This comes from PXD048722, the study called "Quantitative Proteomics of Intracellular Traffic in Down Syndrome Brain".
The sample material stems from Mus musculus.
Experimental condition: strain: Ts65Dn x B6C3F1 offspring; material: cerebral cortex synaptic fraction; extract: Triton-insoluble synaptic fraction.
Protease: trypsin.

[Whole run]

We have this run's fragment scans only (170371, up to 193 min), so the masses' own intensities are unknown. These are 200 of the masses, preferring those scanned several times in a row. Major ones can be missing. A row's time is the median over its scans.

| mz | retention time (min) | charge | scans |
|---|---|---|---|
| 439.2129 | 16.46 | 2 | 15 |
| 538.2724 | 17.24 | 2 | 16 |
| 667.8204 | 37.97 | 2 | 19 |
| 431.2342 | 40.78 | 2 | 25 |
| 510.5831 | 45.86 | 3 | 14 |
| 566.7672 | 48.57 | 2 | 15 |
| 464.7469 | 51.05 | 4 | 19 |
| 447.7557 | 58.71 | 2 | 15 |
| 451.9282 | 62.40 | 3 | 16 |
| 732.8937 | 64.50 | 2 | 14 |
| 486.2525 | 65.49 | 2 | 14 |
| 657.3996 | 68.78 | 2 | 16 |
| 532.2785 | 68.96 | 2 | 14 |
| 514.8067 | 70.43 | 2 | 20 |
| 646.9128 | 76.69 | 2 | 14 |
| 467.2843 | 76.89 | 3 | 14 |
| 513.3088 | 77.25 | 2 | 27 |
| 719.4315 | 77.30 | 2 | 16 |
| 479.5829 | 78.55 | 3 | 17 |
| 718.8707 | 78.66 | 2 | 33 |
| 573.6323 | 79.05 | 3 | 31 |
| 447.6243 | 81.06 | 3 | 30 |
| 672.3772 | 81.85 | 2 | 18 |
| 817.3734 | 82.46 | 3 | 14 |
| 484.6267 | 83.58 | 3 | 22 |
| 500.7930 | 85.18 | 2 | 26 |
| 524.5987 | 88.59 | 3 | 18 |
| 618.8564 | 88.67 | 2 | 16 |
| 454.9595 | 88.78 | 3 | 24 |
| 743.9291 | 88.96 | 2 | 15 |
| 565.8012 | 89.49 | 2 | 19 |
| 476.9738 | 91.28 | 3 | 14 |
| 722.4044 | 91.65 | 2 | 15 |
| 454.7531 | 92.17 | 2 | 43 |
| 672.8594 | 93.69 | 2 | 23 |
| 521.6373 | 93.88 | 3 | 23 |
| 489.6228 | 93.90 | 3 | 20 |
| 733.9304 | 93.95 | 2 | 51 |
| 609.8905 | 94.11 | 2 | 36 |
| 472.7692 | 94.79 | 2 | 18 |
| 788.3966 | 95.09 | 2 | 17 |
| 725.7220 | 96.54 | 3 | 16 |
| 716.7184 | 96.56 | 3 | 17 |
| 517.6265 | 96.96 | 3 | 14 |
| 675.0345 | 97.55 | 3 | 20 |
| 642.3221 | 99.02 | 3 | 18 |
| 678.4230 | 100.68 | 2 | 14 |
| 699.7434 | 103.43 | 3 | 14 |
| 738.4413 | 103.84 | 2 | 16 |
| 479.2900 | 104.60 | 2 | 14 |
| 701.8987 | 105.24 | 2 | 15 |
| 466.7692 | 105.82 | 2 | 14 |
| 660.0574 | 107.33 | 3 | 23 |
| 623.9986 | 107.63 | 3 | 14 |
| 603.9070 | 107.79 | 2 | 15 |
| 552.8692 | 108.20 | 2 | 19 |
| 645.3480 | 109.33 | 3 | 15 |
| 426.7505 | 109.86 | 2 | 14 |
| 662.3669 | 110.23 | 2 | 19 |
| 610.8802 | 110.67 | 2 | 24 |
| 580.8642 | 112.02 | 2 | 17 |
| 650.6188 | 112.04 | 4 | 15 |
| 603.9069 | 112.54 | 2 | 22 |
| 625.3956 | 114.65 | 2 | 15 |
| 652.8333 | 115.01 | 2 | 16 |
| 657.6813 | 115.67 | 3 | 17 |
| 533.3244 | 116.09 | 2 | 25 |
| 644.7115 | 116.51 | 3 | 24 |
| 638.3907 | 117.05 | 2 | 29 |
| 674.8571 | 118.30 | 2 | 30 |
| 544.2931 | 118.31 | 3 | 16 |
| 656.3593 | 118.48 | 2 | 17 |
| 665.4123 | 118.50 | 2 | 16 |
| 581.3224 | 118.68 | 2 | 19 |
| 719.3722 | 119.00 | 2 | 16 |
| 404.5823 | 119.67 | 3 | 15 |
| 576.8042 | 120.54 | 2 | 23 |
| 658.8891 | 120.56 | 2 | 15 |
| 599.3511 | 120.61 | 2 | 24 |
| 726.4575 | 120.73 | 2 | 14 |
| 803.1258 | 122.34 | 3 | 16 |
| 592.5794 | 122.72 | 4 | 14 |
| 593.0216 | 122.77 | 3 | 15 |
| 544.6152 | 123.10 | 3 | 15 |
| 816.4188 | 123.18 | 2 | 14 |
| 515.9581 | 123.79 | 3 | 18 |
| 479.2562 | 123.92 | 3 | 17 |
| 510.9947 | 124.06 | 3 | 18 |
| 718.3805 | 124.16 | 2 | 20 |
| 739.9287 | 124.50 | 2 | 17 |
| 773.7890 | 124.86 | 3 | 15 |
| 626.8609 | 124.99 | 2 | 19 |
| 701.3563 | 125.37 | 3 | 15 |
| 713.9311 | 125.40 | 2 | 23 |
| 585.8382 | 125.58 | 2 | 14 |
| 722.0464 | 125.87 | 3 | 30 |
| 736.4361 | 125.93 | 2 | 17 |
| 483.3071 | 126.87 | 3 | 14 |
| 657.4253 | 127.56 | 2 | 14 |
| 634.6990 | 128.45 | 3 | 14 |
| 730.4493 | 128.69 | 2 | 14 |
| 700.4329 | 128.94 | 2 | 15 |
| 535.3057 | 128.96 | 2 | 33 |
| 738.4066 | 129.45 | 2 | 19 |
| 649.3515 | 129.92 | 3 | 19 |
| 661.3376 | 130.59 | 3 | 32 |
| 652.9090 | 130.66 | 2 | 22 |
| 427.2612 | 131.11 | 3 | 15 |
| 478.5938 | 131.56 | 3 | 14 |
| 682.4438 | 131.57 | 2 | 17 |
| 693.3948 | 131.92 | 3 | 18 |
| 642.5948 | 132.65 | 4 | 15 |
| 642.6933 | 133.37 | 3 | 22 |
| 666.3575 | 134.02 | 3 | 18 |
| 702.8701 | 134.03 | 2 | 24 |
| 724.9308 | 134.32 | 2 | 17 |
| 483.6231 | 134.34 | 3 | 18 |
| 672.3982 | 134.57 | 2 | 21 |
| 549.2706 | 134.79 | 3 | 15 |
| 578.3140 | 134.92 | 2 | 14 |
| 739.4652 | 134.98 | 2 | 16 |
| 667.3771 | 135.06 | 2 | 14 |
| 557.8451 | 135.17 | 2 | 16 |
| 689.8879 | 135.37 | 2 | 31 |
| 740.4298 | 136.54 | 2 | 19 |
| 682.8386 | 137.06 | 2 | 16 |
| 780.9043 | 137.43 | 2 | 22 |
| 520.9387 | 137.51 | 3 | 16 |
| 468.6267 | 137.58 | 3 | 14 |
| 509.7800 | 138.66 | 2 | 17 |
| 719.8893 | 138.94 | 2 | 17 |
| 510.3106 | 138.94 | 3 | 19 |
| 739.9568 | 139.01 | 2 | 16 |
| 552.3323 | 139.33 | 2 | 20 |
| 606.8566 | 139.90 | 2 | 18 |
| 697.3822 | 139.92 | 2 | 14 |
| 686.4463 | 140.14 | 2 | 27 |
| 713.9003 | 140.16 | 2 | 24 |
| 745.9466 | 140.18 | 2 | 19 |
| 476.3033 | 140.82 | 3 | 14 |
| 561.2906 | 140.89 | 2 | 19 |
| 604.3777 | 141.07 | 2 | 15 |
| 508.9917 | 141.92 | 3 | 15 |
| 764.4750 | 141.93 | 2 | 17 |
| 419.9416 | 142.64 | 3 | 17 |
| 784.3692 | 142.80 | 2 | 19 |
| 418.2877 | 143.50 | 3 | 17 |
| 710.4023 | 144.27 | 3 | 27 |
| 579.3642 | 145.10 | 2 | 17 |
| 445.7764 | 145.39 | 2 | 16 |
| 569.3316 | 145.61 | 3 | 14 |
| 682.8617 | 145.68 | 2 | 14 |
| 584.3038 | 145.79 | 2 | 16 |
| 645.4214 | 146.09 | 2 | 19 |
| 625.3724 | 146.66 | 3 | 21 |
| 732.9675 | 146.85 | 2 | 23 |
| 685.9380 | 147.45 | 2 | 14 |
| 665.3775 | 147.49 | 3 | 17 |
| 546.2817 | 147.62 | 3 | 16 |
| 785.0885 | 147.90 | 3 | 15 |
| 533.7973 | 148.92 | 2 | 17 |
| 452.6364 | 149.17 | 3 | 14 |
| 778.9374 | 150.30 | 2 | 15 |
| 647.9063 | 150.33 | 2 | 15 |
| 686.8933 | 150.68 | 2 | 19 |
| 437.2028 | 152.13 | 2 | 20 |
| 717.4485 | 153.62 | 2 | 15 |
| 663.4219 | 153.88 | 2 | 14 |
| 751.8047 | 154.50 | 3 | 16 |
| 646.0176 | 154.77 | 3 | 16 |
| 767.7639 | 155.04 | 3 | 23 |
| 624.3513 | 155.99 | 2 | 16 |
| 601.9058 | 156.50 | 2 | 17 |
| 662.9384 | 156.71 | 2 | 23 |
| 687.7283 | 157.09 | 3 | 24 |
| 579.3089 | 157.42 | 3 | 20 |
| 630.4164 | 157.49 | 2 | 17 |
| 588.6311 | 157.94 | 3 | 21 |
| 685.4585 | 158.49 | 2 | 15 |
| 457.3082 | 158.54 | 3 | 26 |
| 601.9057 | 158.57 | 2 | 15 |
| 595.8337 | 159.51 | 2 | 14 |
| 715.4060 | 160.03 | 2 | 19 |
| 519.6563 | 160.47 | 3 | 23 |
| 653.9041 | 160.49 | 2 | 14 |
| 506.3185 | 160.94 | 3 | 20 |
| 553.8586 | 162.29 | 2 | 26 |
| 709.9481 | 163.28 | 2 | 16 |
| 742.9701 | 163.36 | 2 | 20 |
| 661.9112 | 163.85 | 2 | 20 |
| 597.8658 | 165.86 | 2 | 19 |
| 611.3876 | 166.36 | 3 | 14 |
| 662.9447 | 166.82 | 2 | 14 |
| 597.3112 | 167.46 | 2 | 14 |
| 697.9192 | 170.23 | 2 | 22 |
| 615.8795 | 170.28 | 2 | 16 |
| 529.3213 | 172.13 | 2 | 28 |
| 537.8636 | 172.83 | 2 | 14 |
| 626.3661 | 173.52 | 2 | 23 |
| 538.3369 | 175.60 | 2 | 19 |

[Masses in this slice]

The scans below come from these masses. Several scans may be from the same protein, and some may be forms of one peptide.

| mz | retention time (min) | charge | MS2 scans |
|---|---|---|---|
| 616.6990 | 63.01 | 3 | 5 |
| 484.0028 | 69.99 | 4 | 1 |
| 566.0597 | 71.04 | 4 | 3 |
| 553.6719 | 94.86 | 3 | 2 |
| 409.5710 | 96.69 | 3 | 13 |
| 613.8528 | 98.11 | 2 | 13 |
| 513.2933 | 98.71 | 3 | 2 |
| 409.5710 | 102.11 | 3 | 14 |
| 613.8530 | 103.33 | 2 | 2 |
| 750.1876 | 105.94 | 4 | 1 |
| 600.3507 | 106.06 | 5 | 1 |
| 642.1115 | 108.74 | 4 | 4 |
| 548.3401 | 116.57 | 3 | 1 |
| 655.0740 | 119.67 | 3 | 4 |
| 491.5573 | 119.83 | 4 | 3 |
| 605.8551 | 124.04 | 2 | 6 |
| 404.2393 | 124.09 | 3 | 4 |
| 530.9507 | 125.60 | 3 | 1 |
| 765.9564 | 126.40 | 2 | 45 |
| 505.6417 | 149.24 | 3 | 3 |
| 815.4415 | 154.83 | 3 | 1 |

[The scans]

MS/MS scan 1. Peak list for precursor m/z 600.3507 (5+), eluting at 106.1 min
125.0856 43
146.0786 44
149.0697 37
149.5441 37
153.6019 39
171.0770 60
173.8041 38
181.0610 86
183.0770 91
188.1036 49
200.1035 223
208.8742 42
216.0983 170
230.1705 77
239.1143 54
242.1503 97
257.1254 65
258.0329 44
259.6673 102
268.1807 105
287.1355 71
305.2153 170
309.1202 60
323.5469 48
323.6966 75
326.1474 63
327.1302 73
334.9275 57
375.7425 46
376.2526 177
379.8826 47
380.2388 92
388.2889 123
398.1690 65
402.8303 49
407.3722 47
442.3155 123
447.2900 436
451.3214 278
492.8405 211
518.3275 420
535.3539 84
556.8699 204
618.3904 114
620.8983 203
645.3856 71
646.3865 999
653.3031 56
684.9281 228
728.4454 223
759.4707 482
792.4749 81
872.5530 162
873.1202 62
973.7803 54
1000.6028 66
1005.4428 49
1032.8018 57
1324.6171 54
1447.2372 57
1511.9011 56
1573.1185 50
Assignments: 188.1036 (internal QS-CO), 200.1035 (internal AQ), 216.0983 (internal QS), 242.1503 (internal QL), 257.1254 (internal QQ), 287.1355 (internal SQA), 305.2153 (intact tag), 376.2526 (b1), 442.3155 (y2++), 447.2900 (b2), 451.3214 (y1), 492.8405 (y3++), 518.3275 (b3), 556.8699 (y4++), 618.3904 (a4), 620.8983 (y5++), 646.3865 (b4), 684.9281 (y7++), 728.4454 (y8++), 759.4707 (b5), 792.4749 (y9++), 872.5530 (b6)
Putative peptide: (+304.21)-AAAQLLQSQAQQSGAQQTK(+304.21)K(+304.21) - very strong
From: Septin-11 (Septin11, Q8C1B7)

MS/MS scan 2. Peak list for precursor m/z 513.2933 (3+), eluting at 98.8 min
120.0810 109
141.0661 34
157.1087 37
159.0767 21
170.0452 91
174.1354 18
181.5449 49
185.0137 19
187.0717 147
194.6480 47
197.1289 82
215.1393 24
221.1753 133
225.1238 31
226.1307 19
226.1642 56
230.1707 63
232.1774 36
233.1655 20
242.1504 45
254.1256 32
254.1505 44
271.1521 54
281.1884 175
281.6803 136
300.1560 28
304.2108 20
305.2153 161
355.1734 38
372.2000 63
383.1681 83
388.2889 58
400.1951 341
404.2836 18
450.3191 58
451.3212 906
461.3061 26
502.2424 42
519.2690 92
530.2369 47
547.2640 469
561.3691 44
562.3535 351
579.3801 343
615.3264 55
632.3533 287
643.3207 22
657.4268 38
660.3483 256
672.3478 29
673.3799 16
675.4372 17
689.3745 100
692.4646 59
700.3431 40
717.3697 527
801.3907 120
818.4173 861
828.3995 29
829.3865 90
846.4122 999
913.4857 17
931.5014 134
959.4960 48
Assignments: 120.0810 (F immonium), 159.0767 (internal GE-CO), 187.0717 (internal GE), 226.1642 (y1++), 242.1504 (internal LQ), 254.1256 (b2-NH3), 271.1521 (b2), 281.6803 (y2-NH3++), 300.1560 (internal LGE), 305.2153 (intact tag), 372.2000 (a3), 383.1681 (b3-NH3), 400.1951 (b3), 451.3212 (y1), 519.2690 (a4), 530.2369 (b4-NH3), 547.2640 (b4), 561.3691 (y2-H2O), 562.3535 (y2-NH3), 579.3801 (y2), 632.3533 (a5), 643.3207 (b5-NH3), 660.3483 (b5), 675.4372 (y3-NH3), 689.3745 (a6), 692.4646 (y3), 700.3431 (b6-NH3), 717.3697 (b6), 818.4173 (a7), 828.3995 (b7-H2O), 829.3865 (b7-NH3), 846.4122 (b7), 931.5014 (a8), 959.4960 (b8)
Putative peptide: RNEFLGELQK(+304.21) - very strong
From: Septin-11 (Septin11, Q8C1B7) (or a close relative)

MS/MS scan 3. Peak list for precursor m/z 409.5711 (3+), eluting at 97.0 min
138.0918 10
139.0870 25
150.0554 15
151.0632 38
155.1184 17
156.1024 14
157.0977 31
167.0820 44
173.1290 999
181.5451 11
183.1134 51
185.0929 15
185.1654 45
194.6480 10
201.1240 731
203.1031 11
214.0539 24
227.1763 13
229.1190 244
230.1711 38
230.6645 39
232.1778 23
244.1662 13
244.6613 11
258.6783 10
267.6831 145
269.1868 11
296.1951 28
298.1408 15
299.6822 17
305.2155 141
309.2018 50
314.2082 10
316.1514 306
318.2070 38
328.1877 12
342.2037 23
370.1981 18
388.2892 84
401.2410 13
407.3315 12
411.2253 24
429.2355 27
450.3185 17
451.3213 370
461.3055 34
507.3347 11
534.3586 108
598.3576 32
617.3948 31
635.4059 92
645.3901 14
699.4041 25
Assignments: 173.1290 (a2), 183.1134 (b2-H2O), 201.1240 (b2), 229.1190 (internal LD), 267.6831 (y2-CH4SO++), 296.1951 (internal LVT-H2O), 298.1408 (b3-H2O), 299.6822 (y2++), 305.2155 (intact tag), 314.2082 (internal LVT), 316.1514 (b3), 328.1877 (internal DLV), 342.2037 (internal LDL), 401.2410 (a4), 411.2253 (b4-H2O), 429.2355 (b4), 451.3213 (y1), 534.3586 (y2-CH4SO), 598.3576 (y2), 635.4059 (y3-CH4SO), 699.4041 (y3)
Putative peptide: SLDLVTM(+15.99)K(+304.21) - very strong
From: Septin-11 (Septin11, Q8C1B7) (or a close relative)

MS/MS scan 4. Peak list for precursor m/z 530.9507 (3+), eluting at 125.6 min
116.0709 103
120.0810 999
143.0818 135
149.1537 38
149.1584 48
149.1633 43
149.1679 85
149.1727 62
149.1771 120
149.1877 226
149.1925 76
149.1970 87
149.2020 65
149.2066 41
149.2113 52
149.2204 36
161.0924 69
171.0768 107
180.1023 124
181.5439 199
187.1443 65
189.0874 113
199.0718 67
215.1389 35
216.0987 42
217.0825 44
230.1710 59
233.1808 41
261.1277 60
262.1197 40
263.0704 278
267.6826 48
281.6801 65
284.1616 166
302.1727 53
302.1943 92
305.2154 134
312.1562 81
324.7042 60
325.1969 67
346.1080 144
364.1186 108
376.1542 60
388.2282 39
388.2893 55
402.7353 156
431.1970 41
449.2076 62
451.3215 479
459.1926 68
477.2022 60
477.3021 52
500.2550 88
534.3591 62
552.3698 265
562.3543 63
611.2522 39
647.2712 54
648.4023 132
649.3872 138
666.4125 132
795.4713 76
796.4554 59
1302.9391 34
Assignments: 120.0810 (F immonium), 161.0924 (a2), 171.0768 (b2-H2O), 187.1443 (internal TL-CO), 189.0874 (b2), 199.0718 (internal DT-H2O), 215.1389 (internal TL), 216.0987 (internal NT), 217.0825 (internal DT), 261.1277 (internal LM(+15.99)), 262.1197 (internal FN), 263.0704 (internal M(+15.99)D), 267.6826 (y2-H2O++), 284.1616 (b3-H2O), 302.1727 (b3), 305.2154 (intact tag), 324.7042 (y3-H2O++), 325.1969 (y3-NH3++), 346.1080 (internal M(+15.99)DT-H2O), 364.1186 (internal M(+15.99)DT), 376.1542 (internal LM(+15.99)D), 431.1970 (b4-H2O), 449.2076 (b4), 451.3215 (y1), 477.2022 (internal TLM(+15.99)D), 534.3591 (y2-H2O), 552.3698 (y2), 647.2712 (b6-H2O), 648.4023 (y3-H2O), 649.3872 (y3-NH3), 666.4125 (y3), 795.4713 (y4-H2O), 796.4554 (y4-NH3)
Putative peptide: STLM(+15.99)DTLFNTK(+304.21) - very strong
From: Septin-11 (Septin11, Q8C1B7) (or a close relative)

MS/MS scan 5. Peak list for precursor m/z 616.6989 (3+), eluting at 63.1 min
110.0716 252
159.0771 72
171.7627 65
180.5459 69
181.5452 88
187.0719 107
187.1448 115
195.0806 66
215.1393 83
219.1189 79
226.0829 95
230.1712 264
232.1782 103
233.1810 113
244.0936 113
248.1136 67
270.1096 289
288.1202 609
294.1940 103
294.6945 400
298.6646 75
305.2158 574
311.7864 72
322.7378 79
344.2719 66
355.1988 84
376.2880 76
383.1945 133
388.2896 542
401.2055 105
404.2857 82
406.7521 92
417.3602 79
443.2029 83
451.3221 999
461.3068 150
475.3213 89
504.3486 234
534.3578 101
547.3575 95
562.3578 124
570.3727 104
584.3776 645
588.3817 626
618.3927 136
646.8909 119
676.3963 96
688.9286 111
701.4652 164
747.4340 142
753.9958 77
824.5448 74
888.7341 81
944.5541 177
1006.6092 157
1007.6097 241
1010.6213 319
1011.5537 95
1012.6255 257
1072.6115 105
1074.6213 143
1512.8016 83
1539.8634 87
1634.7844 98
Assignments: 110.0716 (H immonium), 159.0771 (a2), 187.0719 (b2), 270.1096 (b3-H2O), 288.1202 (b3), 294.6945 (y2++), 305.2158 (intact tag), 383.1945 (b4-H2O), 401.2055 (b4), 406.7521 (y4-H2O++), 451.3221 (y1), 570.3727 (y2-H2O), 588.3817 (y2), 618.3927 (internal AK(+304.21)N), 676.3963 (internal K(+304.21)NE), 688.9286 (y6++), 701.4652 (y3), 747.4340 (internal AK(+304.21)NE), 944.5541 (y5)
Putative peptide: ADTIAK(+304.21)NELHK(+304.21) - very strong
From: Septin-11 (Septin11, Q8C1B7)

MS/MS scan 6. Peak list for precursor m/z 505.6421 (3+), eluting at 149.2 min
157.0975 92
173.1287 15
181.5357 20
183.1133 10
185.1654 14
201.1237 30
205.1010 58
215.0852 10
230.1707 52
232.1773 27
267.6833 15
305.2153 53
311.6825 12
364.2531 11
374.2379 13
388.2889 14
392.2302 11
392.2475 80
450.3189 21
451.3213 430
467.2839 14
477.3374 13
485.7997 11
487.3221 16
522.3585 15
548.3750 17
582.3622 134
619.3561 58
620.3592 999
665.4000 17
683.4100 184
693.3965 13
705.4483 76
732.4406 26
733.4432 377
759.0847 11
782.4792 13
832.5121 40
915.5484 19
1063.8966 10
Assignments: 173.1287 (internal VT-CO), 183.1133 (internal VT-H2O), 201.1237 (internal VT), 305.2153 (intact tag), 364.2531 (a1), 392.2475 (b1), 451.3213 (y1), 477.3374 (a2), 487.3221 (b2-H2O), 582.3622 (y2), 620.3592 (b3), 665.4000 (y3-H2O), 683.4100 (y3), 705.4483 (a4), 733.4432 (b4), 782.4792 (y4), 832.5121 (b5), 915.5484 (b6-H2O)
Putative peptide: (+304.21)-SLDLVTMK(+304.21) - very strong
From: Septin-11 (Septin11, Q8C1B7) (or a close relative)

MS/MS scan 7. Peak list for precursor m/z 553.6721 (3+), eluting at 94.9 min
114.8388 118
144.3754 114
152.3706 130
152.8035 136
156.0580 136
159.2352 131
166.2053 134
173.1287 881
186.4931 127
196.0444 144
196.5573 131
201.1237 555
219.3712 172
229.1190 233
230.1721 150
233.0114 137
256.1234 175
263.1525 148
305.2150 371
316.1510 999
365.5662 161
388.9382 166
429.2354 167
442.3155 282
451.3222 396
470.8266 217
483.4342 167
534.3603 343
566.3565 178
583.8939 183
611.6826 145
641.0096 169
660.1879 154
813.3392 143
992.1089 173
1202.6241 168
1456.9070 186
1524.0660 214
Compared with scan 3, this peptide measures about 432.30 Da heavier. The peaks in common include that scan's b2, b3, b4 and y1.
Assignments: 173.1287 (a2), 201.1237 (b2), 305.2150 (intact tag), 316.1510 (b3), 429.2354 (b4), 442.3155 (y2++), 451.3222 (y1), 534.3603 (y4-CH4SO++), 566.3565 (y4++)
Putative peptide: SLDLVTM(+15.99)K(+304.21)K(+304.21) - very strong
From: Septin-11 (Septin11, Q8C1B7) (or a close relative)

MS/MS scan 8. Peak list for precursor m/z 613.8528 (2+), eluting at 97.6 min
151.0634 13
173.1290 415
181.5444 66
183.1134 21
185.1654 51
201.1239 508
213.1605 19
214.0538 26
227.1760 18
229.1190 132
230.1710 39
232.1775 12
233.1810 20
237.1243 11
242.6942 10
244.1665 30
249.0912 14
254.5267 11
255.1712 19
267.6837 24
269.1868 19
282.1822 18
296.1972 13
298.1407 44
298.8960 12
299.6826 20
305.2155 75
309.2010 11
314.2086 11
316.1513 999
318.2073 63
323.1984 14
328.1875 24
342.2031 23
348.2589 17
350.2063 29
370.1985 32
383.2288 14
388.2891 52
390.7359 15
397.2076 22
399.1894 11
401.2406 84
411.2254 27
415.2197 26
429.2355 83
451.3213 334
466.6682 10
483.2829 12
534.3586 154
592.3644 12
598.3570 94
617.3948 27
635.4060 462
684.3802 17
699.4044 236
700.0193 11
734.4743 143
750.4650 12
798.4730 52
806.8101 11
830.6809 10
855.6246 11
Same neutral mass as scan 3, in a different charge state. The peaks in common include that scan's b2, b3, b4, y1, y2 and y3.
Assignments: 173.1290 (a2), 183.1134 (b2-H2O), 185.1654 (internal LV-CO), 201.1239 (b2), 213.1605 (internal LV), 229.1190 (internal LD), 249.0912 (internal TM(+15.99)), 296.1972 (internal LVT-H2O), 298.1407 (b3-H2O), 305.2155 (intact tag), 314.2086 (internal LVT), 316.1513 (b3), 328.1875 (internal DLV), 342.2031 (internal LDL), 390.7359 (y4-H2O++), 401.2406 (a4), 411.2254 (b4-H2O), 429.2355 (b4), 451.3213 (y1), 534.3586 (y2-CH4SO), 598.3570 (y2), 635.4060 (y3-CH4SO), 699.4044 (y3), 734.4743 (y4-CH4SO), 798.4730 (y4)
Putative peptide: SLDLVTM(+15.99)K(+304.21) - very strong
From: Septin-11 (Septin11, Q8C1B7) (or a close relative)

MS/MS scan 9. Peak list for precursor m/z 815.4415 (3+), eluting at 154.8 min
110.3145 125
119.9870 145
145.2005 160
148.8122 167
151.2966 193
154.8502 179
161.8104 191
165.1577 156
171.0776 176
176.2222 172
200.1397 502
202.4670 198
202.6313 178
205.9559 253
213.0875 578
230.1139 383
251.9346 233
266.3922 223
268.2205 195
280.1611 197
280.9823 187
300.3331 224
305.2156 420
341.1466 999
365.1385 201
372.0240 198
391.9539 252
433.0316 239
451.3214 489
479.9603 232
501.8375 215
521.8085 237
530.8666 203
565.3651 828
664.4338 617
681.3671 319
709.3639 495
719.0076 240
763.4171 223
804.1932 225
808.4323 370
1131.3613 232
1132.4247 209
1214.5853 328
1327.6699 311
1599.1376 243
Assignments: 200.1397 (a2), 305.2156 (intact tag), 341.1466 (internal PDQ), 451.3214 (y1), 565.3651 (y2), 664.4338 (y3), 681.3671 (a7), 709.3639 (b7), 808.4323 (b8), 1214.5853 (b12), 1327.6699 (b13)
Putative peptide: NLSLSGHVGFDSLPDQLVNK(+304.21) - strong
From: Septin-11 (Septin11, Q8C1B7)

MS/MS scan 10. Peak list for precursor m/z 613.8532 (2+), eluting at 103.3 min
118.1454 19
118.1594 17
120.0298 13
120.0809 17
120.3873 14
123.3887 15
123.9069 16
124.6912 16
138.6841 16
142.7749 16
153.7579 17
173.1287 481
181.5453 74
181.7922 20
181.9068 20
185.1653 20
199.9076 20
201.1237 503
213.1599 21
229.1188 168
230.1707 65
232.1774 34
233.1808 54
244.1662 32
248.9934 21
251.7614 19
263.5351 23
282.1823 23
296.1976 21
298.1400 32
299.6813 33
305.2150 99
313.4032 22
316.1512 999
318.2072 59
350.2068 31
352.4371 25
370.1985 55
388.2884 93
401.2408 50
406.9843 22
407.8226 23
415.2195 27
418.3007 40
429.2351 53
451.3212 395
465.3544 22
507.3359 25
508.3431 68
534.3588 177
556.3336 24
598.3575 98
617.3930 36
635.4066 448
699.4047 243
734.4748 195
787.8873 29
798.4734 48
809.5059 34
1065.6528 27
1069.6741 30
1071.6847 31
Same neutral mass as scan 3, in a different charge state, but 6 min later. The peaks in common include scan 3's b2, b3, b4, y1, y2 and y3.
Assignments: 173.1287 (a2), 185.1653 (internal LV-CO), 201.1237 (b2), 213.1599 (internal LV), 229.1188 (internal LD), 298.1400 (b3-H2O), 305.2150 (intact tag), 316.1512 (b3), 401.2408 (a4), 429.2351 (b4), 451.3212 (y1), 534.3588 (y2-CH4SO), 598.3575 (y2), 635.4066 (y3-CH4SO), 699.4047 (y3), 734.4748 (y4-CH4SO), 798.4734 (y4)
Putative peptide: SLDLVTM(+15.99)K(+304.21) - very strong
From: Septin-11 (Septin11, Q8C1B7) (or a close relative)

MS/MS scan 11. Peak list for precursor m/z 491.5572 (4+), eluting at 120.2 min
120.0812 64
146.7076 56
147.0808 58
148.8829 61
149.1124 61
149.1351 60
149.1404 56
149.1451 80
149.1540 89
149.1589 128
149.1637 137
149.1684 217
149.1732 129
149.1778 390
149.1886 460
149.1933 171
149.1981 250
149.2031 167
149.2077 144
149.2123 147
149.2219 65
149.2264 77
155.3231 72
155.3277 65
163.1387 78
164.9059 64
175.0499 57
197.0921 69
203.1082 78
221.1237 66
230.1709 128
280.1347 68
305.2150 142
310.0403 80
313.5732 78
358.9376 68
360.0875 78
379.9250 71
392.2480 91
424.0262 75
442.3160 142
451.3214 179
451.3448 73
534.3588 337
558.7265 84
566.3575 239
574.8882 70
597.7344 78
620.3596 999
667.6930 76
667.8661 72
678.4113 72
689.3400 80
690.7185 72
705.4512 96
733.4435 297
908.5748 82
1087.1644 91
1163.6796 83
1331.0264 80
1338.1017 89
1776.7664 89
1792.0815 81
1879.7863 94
Against scan 7, the neutral mass is about 304.21 Da heavier. Shared peaks include scan 7's y1, y2++ and y4++. Moved by the same mass: scan 7's b3 to 620.3596, b4 to 733.4435.
Assignments: 305.2150 (intact tag), 392.2480 (b1), 442.3160 (y2++), 451.3214 (y1), 534.3588 (y4-CH4SO++), 566.3575 (y4++), 620.3596 (b3), 705.4512 (a4), 733.4435 (b4)
Putative peptide: (+304.21)-SLDLVTM(+15.99)K(+304.21)K(+304.21) - very strong
From: Septin-11 (Septin11, Q8C1B7) (or a close relative)

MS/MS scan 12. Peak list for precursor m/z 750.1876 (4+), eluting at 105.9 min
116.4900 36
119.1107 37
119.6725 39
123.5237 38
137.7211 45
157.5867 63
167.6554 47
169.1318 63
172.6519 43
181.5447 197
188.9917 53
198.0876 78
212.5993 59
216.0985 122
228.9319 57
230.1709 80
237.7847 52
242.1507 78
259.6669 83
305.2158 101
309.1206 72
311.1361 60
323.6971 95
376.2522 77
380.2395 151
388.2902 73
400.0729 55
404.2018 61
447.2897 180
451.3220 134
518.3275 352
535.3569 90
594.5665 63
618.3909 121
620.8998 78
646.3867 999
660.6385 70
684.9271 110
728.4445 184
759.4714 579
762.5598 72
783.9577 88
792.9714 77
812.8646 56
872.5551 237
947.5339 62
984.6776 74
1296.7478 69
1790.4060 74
Same neutral mass as scan 1, in a different charge state and at about the same time. Recurring here: that scan's b3, b4, b5, b6, y1, y5++, y7++ and y8++.
Assignments: 198.0876 (internal QS-H2O), 216.0985 (internal QS), 242.1507 (internal QL), 305.2158 (intact tag), 376.2522 (b1), 447.2897 (b2), 451.3220 (y1), 518.3275 (b3), 618.3909 (a4), 620.8998 (y5++), 646.3867 (b4), 684.9271 (y7++), 728.4445 (y8++), 759.4714 (b5), 783.9577 (y9-NH3++), 872.5551 (b6), 947.5339 (y12-NH3++), 984.6776 (y3)
Putative peptide: (+304.21)-AAAQLLQSQAQQSGAQQTK(+304.21)K(+304.21) - very strong
From: Septin-11 (Septin11, Q8C1B7)

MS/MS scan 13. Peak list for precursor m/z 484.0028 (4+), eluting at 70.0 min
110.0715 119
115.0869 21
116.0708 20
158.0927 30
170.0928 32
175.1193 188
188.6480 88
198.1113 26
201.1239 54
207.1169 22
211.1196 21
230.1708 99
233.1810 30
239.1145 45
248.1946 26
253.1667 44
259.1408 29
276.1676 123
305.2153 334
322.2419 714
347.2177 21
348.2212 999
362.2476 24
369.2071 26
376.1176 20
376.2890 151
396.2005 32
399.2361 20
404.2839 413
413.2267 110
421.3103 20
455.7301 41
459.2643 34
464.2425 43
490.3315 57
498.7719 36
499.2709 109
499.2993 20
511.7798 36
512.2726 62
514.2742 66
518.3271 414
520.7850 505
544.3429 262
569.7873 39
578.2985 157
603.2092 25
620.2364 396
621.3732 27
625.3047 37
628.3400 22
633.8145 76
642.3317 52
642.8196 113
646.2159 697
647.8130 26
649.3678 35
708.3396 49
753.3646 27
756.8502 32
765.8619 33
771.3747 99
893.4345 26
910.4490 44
Assignments: 110.0715 (H immonium), 158.0927 (y1-NH3), 175.1193 (y1), 198.1113 (y3-H2O++), 207.1169 (y3++), 211.1196 (internal TH-CO), 239.1145 (internal TH), 259.1408 (y2-NH3), 276.1676 (y2), 305.2153 (intact tag), 376.1176 (internal MED), 376.2890 (a1), 396.2005 (y3-NH3), 399.2361 (internal LRE), 404.2839 (b1), 413.2267 (y3), 455.7301 (y7-NH3++), 464.2425 (y7++), 490.3315 (a2), 511.7798 (y8-H2O++), 512.2726 (y8-NH3++), 514.2742 (y4), 518.3271 (b2), 520.7850 (y8++), 569.7873 (y9-NH3++), 578.2985 (y9++), 621.3732 (a3), 625.3047 (y5-NH3), 633.8145 (y10-H2O++), 642.3317 (y5), 642.8196 (y10++), 649.3678 (b3), 708.3396 (y11++), 753.3646 (y6-H2O), 756.8502 (y12-NH3++), 771.3747 (y6), 893.4345 (b5), 910.4490 (y7-NH3)
Putative peptide: (+304.21)-VNMEDLREQTHTR - very strong
From: Septin-11 (Septin11, Q8C1B7)

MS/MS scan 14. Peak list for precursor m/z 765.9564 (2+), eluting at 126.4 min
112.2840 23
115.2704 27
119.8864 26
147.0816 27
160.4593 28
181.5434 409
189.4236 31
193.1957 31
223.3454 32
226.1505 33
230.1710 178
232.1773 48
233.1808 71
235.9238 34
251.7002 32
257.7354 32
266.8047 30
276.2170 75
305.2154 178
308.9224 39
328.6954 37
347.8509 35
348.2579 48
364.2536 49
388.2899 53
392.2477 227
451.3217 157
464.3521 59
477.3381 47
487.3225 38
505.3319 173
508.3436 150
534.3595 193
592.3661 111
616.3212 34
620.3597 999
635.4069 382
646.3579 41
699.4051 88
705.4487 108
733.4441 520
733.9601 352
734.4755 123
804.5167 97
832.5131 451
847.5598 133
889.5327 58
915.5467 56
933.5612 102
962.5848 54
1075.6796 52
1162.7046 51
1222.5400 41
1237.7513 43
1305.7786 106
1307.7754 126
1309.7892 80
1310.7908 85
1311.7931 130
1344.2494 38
Against scan 10, the neutral mass is about 304.21 Da heavier. Shared peaks include that scan's y1 and y3. Shifted by that mass: that scan's b2 to 505.3319, b3 to 620.3597, b4 to 733.4441.
Assignments: 305.2154 (intact tag), 364.2536 (a1), 392.2477 (b1), 451.3217 (y1), 477.3381 (a2), 487.3225 (b2-H2O), 505.3319 (b2), 534.3595 (y2-CH4SO), 592.3661 (a3), 620.3597 (b3), 635.4069 (y3-CH4SO), 699.4051 (y3), 705.4487 (a4), 733.4441 (b4), 733.9601 (p-CH4SO++), 734.4755 (y4-CH4SO), 804.5167 (a5), 832.5131 (b5), 847.5598 (y5-CH4SO), 915.5467 (b6-H2O), 933.5612 (b6), 962.5848 (y6-CH4SO)
Putative peptide: (+304.21)-SLDLVTM(+15.99)K(+304.21) - very strong
From: Septin-11 (Septin11, Q8C1B7) (or a close relative)

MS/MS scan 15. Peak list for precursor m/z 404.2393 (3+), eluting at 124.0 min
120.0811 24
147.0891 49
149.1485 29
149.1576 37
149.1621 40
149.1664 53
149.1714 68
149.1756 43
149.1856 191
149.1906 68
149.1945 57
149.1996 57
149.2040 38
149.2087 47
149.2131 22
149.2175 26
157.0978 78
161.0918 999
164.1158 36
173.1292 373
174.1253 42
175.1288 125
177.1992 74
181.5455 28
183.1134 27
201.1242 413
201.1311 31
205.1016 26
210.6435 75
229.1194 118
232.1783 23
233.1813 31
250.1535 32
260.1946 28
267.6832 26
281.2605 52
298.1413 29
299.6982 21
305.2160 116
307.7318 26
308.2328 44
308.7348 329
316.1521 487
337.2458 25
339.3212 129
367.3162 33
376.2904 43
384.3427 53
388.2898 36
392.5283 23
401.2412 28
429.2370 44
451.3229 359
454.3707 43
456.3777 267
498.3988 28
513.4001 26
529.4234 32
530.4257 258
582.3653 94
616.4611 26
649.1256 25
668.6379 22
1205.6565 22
Relative to scan 6, the neutral mass is about 304.21 Da lighter. The peaks in common include scan 6's y1 and y2. Moved by the same mass: that scan's b3 to 316.1521, b4 to 429.2370.
Assignments: 173.1292 (a2), 183.1134 (b2-H2O), 201.1242 (b2), 298.1413 (b3-H2O), 305.2160 (intact tag), 316.1521 (b3), 401.2412 (a4), 429.2370 (b4), 451.3229 (y1), 582.3653 (y2)
Putative peptide: SLDLVTMK(+304.21) - very strong
From: Septin-11 (Septin11, Q8C1B7) (or a close relative)

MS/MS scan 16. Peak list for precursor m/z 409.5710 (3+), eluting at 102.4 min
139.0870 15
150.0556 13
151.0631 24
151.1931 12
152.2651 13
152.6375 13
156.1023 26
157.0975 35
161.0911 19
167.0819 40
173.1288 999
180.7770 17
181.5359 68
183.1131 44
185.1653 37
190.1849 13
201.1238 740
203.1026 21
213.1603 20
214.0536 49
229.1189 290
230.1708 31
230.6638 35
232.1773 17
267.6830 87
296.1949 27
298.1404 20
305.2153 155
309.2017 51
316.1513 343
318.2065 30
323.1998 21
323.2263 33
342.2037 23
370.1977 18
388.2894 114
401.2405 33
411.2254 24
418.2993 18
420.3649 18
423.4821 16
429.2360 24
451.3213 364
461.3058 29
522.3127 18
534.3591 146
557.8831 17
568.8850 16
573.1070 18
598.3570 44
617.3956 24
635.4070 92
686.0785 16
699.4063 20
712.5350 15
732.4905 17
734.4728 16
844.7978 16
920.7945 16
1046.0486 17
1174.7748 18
The same neutral mass as scan 8, at another charge, but 5 min later. Recurring here: scan 8's b2, b3, b4, y1, y2 and y3.
Assignments: 173.1288 (a2), 183.1131 (b2-H2O), 185.1653 (internal LV-CO), 201.1238 (b2), 213.1603 (internal LV), 229.1189 (internal LD), 298.1404 (b3-H2O), 305.2153 (intact tag), 316.1513 (b3), 342.2037 (internal LDL), 401.2405 (a4), 411.2254 (b4-H2O), 429.2360 (b4), 451.3213 (y1), 534.3591 (y2-CH4SO), 598.3570 (y2), 635.4070 (y3-CH4SO), 699.4063 (y3), 734.4728 (y4-CH4SO)
Putative peptide: SLDLVTM(+15.99)K(+304.21) - very strong
From: Septin-11 (Septin11, Q8C1B7) (or a close relative)

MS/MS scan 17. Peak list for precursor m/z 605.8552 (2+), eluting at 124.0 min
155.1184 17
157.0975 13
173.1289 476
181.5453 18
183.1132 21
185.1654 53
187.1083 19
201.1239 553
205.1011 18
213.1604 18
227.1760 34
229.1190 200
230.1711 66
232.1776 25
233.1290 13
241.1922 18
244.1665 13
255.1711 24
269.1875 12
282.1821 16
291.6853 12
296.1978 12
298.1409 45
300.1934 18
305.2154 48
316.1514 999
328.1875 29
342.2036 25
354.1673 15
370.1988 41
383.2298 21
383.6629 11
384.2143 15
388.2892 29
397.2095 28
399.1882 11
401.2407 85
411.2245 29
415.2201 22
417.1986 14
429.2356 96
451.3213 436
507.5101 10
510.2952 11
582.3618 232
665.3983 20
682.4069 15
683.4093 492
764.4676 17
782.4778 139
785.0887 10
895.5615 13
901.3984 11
Same neutral mass as scan 15, in a different charge state and at about the same time. The peaks in common include scan 15's b2, b3, b4, y1 and y2.
Assignments: 173.1289 (a2), 183.1132 (b2-H2O), 185.1654 (internal LV-CO), 201.1239 (b2), 213.1604 (internal LV), 229.1190 (internal LD), 298.1409 (b3-H2O), 305.2154 (intact tag), 316.1514 (b3), 328.1875 (internal DLV), 342.2036 (internal LDL), 383.2298 (y4-NH3++), 401.2407 (a4), 411.2245 (b4-H2O), 429.2356 (b4), 451.3213 (y1), 510.2952 (b5-H2O), 582.3618 (y2), 665.3983 (y3-H2O), 683.4093 (y3), 764.4676 (y4-H2O), 782.4778 (y4), 895.5615 (y5)
Putative peptide: SLDLVTMK(+304.21) - very strong
From: Septin-11 (Septin11, Q8C1B7) (or a close relative)

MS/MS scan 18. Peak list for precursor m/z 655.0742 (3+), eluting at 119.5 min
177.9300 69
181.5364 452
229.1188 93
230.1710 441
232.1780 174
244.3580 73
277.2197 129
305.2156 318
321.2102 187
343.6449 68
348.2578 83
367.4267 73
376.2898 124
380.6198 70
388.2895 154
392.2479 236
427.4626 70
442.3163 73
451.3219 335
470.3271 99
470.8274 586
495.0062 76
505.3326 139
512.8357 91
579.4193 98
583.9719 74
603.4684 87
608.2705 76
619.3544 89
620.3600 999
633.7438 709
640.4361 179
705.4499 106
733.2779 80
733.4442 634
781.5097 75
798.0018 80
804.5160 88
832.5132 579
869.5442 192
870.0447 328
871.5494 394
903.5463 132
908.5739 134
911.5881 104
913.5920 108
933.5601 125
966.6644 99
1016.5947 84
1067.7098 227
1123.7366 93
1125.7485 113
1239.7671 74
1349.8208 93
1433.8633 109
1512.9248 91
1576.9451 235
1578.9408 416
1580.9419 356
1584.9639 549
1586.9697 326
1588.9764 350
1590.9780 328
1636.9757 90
The same neutral mass as scan 11, at another charge. The peaks in common include scan 11's b1, b3, b4, y1 and y2++.
Assignments: 305.2156 (intact tag), 392.2479 (b1), 442.3163 (y2++), 451.3219 (y1), 505.3326 (b2), 620.3600 (b3), 633.7438 (p-CH4SO+++), 705.4499 (a4), 733.4442 (b4), 804.5160 (a5), 832.5132 (b5), 933.5601 (b6), 966.6644 (y3-CH4SO), 1016.5947 (b7-CH4SO), 1067.7098 (y4-CH4SO)
Putative peptide: (+304.21)-SLDLVTM(+15.99)K(+304.21)K(+304.21) - very strong
From: Septin-11 (Septin11, Q8C1B7) (or a close relative)

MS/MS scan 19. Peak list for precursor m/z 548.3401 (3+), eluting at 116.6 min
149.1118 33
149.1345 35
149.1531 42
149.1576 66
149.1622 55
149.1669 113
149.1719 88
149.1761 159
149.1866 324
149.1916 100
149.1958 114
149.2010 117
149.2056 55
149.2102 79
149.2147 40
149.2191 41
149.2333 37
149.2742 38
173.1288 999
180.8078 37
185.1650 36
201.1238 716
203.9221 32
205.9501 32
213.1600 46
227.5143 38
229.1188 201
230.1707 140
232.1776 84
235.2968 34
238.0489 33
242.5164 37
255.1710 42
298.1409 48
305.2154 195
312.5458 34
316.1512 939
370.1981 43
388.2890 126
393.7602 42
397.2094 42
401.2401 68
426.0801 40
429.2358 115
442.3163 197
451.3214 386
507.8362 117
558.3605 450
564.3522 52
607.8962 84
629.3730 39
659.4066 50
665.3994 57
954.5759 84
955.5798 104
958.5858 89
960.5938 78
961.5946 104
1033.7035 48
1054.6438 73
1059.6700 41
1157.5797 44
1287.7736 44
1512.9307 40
Against scan 7, this peptide measures about 16.00 Da lighter. Recurring here: that scan's b2, b3, b4, y1 and y2++. Moved by the same mass, divided by the ion's charge: that scan's y4++ to 558.3605.
Assignments: 173.1288 (a2), 185.1650 (internal LV-CO), 201.1238 (b2), 213.1600 (internal LV), 229.1188 (internal LD), 298.1409 (b3-H2O), 305.2154 (intact tag), 316.1512 (b3), 401.2401 (a4), 429.2358 (b4), 442.3163 (y2++), 451.3214 (y1), 507.8362 (y3++), 558.3605 (y4++), 564.3522 (internal MK(+304.21)), 607.8962 (y5++), 665.3994 (internal TMK(+304.21))
Putative peptide: SLDLVTMK(+304.21)K(+304.21) - very strong
From: Septin-11 (Septin11, Q8C1B7) (or a close relative)

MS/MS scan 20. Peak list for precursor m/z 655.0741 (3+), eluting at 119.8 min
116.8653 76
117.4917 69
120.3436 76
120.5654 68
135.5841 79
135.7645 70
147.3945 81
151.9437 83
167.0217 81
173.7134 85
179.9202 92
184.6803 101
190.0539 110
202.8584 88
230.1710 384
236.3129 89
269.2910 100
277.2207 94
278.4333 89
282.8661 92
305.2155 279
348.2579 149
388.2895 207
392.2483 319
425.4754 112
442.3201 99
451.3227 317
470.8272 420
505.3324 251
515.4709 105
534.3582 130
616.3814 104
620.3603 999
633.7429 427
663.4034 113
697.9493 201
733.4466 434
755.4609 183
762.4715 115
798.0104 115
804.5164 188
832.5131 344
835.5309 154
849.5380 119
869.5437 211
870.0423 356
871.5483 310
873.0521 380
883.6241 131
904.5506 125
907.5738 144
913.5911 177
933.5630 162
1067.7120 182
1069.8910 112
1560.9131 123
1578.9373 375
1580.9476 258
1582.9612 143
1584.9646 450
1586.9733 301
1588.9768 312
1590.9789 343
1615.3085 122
Same precursor as scan 18 and at about the same time. Shared peaks include scan 18's b1, b2, b3, b4, b5, b6, y1 and y2++.
Assignments: 305.2155 (intact tag), 392.2483 (b1), 442.3201 (y2++), 451.3227 (y1), 505.3324 (b2), 620.3603 (b3), 633.7429 (p-CH4SO+++), 733.4466 (b4), 804.5164 (a5), 832.5131 (b5), 883.6241 (y2), 933.5630 (b6), 1067.7120 (y4-CH4SO)
Putative peptide: (+304.21)-SLDLVTM(+15.99)K(+304.21)K(+304.21) - very strong
From: Septin-11 (Septin11, Q8C1B7) (or a close relative)

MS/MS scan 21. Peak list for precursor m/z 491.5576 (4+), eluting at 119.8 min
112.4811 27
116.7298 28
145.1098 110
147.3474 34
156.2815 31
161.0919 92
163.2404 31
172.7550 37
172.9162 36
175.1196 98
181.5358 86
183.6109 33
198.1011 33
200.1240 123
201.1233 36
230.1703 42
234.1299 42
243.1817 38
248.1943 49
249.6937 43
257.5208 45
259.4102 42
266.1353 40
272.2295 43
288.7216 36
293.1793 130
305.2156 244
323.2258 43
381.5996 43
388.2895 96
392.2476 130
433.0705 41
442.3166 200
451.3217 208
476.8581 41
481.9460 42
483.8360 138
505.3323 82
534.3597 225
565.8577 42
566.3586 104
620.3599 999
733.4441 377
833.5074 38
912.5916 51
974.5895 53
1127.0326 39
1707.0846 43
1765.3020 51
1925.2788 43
Same neutral mass as scan 18, in a different charge state and at about the same time. Recurring here: scan 18's b1, b2, b3, b4, y1 and y2++.
Assignments: 201.1233 (internal VT), 305.2156 (intact tag), 392.2476 (b1), 442.3166 (y2++), 451.3217 (y1), 505.3323 (b2), 534.3597 (y4-CH4SO++), 566.3586 (y4++), 620.3599 (b3), 733.4441 (b4)
Putative peptide: (+304.21)-SLDLVTM(+15.99)K(+304.21)K(+304.21) - very strong
From: Septin-11 (Septin11, Q8C1B7) (or a close relative)

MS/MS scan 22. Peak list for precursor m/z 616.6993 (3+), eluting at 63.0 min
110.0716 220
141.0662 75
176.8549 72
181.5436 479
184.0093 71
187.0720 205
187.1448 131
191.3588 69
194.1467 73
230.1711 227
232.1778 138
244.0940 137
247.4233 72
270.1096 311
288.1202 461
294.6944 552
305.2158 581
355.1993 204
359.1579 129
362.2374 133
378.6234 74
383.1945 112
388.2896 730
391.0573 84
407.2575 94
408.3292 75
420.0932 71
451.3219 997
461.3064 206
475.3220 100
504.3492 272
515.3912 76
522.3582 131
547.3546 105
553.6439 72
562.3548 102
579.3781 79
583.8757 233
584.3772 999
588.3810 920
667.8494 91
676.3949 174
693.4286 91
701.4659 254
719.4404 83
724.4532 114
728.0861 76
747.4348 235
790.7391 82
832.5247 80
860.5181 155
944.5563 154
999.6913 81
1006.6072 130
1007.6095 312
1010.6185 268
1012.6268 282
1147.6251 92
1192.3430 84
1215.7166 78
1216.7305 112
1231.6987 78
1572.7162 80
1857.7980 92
Same precursor as scan 5 and at about the same time. Recurring here: that scan's b2, b3, y1, y2, y2++, y3 and y5.
Assignments: 110.0716 (H immonium), 187.0720 (b2), 270.1096 (b3-H2O), 288.1202 (b3), 294.6944 (y2++), 305.2158 (intact tag), 383.1945 (b4-H2O), 451.3219 (y1), 588.3810 (y2), 676.3949 (internal K(+304.21)NE), 701.4659 (y3), 724.4532 (y7++), 747.4348 (internal AK(+304.21)NE), 944.5563 (y5), 1147.6251 (b8)
Putative peptide: ADTIAK(+304.21)NELHK(+304.21) - very strong
From: Septin-11 (Septin11, Q8C1B7)

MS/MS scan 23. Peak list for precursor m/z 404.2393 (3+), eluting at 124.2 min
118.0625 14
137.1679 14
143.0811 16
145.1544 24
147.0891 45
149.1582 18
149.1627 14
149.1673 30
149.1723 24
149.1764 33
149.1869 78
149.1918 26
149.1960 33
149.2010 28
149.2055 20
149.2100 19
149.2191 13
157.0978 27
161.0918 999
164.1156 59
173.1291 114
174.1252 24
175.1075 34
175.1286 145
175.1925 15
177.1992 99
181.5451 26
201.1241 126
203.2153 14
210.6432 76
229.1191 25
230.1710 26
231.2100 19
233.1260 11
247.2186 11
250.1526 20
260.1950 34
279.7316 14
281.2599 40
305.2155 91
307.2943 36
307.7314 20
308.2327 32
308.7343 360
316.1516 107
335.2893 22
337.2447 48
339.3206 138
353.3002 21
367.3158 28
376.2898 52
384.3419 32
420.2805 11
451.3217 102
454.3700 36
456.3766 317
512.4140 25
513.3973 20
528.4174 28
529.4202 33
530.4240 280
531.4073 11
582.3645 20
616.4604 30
Assignments: no ion series assigned
Putative peptide: no confident match

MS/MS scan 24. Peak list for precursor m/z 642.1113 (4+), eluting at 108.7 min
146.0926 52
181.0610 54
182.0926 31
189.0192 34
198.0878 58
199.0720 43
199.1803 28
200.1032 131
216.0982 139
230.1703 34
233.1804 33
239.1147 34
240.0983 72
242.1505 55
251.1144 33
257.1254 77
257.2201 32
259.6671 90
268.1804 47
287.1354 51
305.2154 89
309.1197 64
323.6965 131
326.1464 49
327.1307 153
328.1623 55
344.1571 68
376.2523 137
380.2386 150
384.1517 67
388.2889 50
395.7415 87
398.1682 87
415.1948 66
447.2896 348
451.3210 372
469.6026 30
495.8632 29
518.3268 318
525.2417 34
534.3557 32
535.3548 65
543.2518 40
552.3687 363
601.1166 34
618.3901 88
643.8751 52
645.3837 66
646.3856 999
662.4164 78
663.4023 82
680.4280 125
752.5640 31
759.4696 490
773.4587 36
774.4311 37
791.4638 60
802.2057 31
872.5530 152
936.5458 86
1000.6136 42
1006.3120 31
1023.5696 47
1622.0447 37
Compared with scan 1, the neutral mass is about 432.30 Da lighter. Recurring here: that scan's b1, b2, b3, b4, b5, b6 and y1.
Assignments: 198.0878 (internal QS-H2O), 200.1032 (internal AQ), 216.0982 (internal QS), 242.1505 (internal QL), 257.1254 (internal QQ), 287.1354 (internal SQA), 305.2154 (intact tag), 326.1464 (internal QSQ-H2O), 328.1623 (internal QAQ), 344.1571 (internal QSQ), 376.2523 (b1), 395.7415 (y4-H2O++), 415.1948 (internal QSQA), 447.2896 (b2), 451.3210 (y1), 518.3268 (b3), 534.3557 (y2-H2O), 552.3687 (y2), 618.3901 (a4), 646.3856 (b4), 662.4164 (y3-H2O), 663.4023 (y3-NH3), 680.4280 (y3), 759.4696 (b5), 791.4638 (y4-NH3), 872.5530 (b6), 936.5458 (y6), 1000.6136 (b7), 1023.5696 (y7)
Putative peptide: (+304.21)-AAAQLLQSQAQQSGAQQTK(+304.21) - very strong
From: Septin-11 (Septin11, Q8C1B7)

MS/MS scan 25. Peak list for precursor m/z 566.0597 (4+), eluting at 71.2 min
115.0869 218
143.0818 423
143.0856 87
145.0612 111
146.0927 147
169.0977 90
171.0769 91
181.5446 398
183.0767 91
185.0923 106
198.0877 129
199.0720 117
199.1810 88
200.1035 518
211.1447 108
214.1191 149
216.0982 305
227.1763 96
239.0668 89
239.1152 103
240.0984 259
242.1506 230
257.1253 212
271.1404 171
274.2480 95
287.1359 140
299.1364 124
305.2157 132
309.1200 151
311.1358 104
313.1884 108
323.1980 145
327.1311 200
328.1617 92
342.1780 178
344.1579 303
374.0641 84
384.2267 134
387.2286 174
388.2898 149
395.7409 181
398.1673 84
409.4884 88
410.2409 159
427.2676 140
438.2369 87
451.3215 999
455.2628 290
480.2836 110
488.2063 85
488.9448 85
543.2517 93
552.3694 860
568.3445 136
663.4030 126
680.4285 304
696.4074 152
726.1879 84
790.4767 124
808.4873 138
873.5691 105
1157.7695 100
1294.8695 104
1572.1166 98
Compared with scan 24, the neutral mass is about 304.21 Da lighter. The peaks in common include scan 24's y1, y2 and y3. Shifted by that mass: that scan's b2 to 143.0818, b3 to 214.1191, b4 to 342.1780, b5 to 455.2628, b6 to 568.3445.
Assignments: 115.0869 (a2), 143.0818 (b2), 198.0877 (internal SGA-H2O), 214.1191 (b3), 216.0982 (internal SGA), 257.1253 (internal GAQ), 271.1404 (internal AAQ), 287.1359 (internal SQA), 305.2157 (intact tag), 313.1884 (internal AQL), 328.1617 (internal QAQ), 342.1780 (b4), 344.1579 (internal QSQ), 384.2267 (internal AAQL), 395.7409 (y4-H2O++), 427.2676 (a5), 438.2369 (b5-NH3), 451.3215 (y1), 455.2628 (b5), 552.3694 (y2), 568.3445 (b6), 663.4030 (y3-NH3), 680.4285 (y3), 696.4074 (b7), 790.4767 (y4-H2O), 808.4873 (y4)
Putative peptide: AAAQLLQSQAQQSGAQQTK(+304.21) - very strong
From: Septin-11 (Septin11, Q8C1B7)

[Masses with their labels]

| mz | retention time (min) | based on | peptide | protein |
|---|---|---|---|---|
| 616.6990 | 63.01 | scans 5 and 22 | ADTIAK(+304.21)NELHK(+304.21) | Septin11 |
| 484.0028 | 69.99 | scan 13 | (+304.21)-VNMEDLREQTHTR | Septin11 |
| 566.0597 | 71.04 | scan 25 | AAAQLLQSQAQQSGAQQTK(+304.21) | Septin11 |
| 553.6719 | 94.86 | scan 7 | SLDLVTM(+15.99)K(+304.21)K(+304.21) | Septin11 (or a close relative) |
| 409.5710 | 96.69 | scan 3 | SLDLVTM(+15.99)K(+304.21) | Septin11 (or a close relative) |
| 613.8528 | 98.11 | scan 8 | SLDLVTM(+15.99)K(+304.21) | Septin11 (or a close relative) |
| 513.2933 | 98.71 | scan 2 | RNEFLGELQK(+304.21) | Septin11 (or a close relative) |
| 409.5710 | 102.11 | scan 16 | SLDLVTM(+15.99)K(+304.21) | Septin11 (or a close relative) |
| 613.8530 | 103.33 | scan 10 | SLDLVTM(+15.99)K(+304.21) | Septin11 (or a close relative) |
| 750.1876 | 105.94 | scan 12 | (+304.21)-AAAQLLQSQAQQSGAQQTK(+304.21)K(+304.21) | Septin11 |
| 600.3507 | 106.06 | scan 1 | (+304.21)-AAAQLLQSQAQQSGAQQTK(+304.21)K(+304.21) | Septin11 |
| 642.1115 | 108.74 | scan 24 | (+304.21)-AAAQLLQSQAQQSGAQQTK(+304.21) | Septin11 |
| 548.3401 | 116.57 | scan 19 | SLDLVTMK(+304.21)K(+304.21) | Septin11 (or a close relative) |
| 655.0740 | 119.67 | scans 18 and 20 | (+304.21)-SLDLVTM(+15.99)K(+304.21)K(+304.21) | Septin11 (or a close relative) |
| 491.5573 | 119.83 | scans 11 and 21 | (+304.21)-SLDLVTM(+15.99)K(+304.21)K(+304.21) | Septin11 (or a close relative) |
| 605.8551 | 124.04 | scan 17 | SLDLVTMK(+304.21) | Septin11 (or a close relative) |
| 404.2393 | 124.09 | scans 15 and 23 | SLDLVTMK(+304.21) | Septin11 (or a close relative) |
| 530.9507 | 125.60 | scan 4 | STLM(+15.99)DTLFNTK(+304.21) | Septin11 (or a close relative) |
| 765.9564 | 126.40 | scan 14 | (+304.21)-SLDLVTM(+15.99)K(+304.21) | Septin11 (or a close relative) |
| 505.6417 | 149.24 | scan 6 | (+304.21)-SLDLVTMK(+304.21) | Septin11 (or a close relative) |
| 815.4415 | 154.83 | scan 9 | NLSLSGHVGFDSLPDQLVNK(+304.21) | Septin11 |

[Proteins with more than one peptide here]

- Scans 1, 2, 3, 4, 5, 6, 7, 8, 9, 10, 11, 12, 13, 14, 15, 16, 17, 18, 19, 20, 21, 22, 24 and 25: 9 peptides of Septin-11 (Septin11, Q8C1B7). These scans cover residues 15-34, 55-65, 163-171, 185-195, 280-292, 327-336 and 400-419 of its 431 residues. 4 of the peptides could also come from a close relative.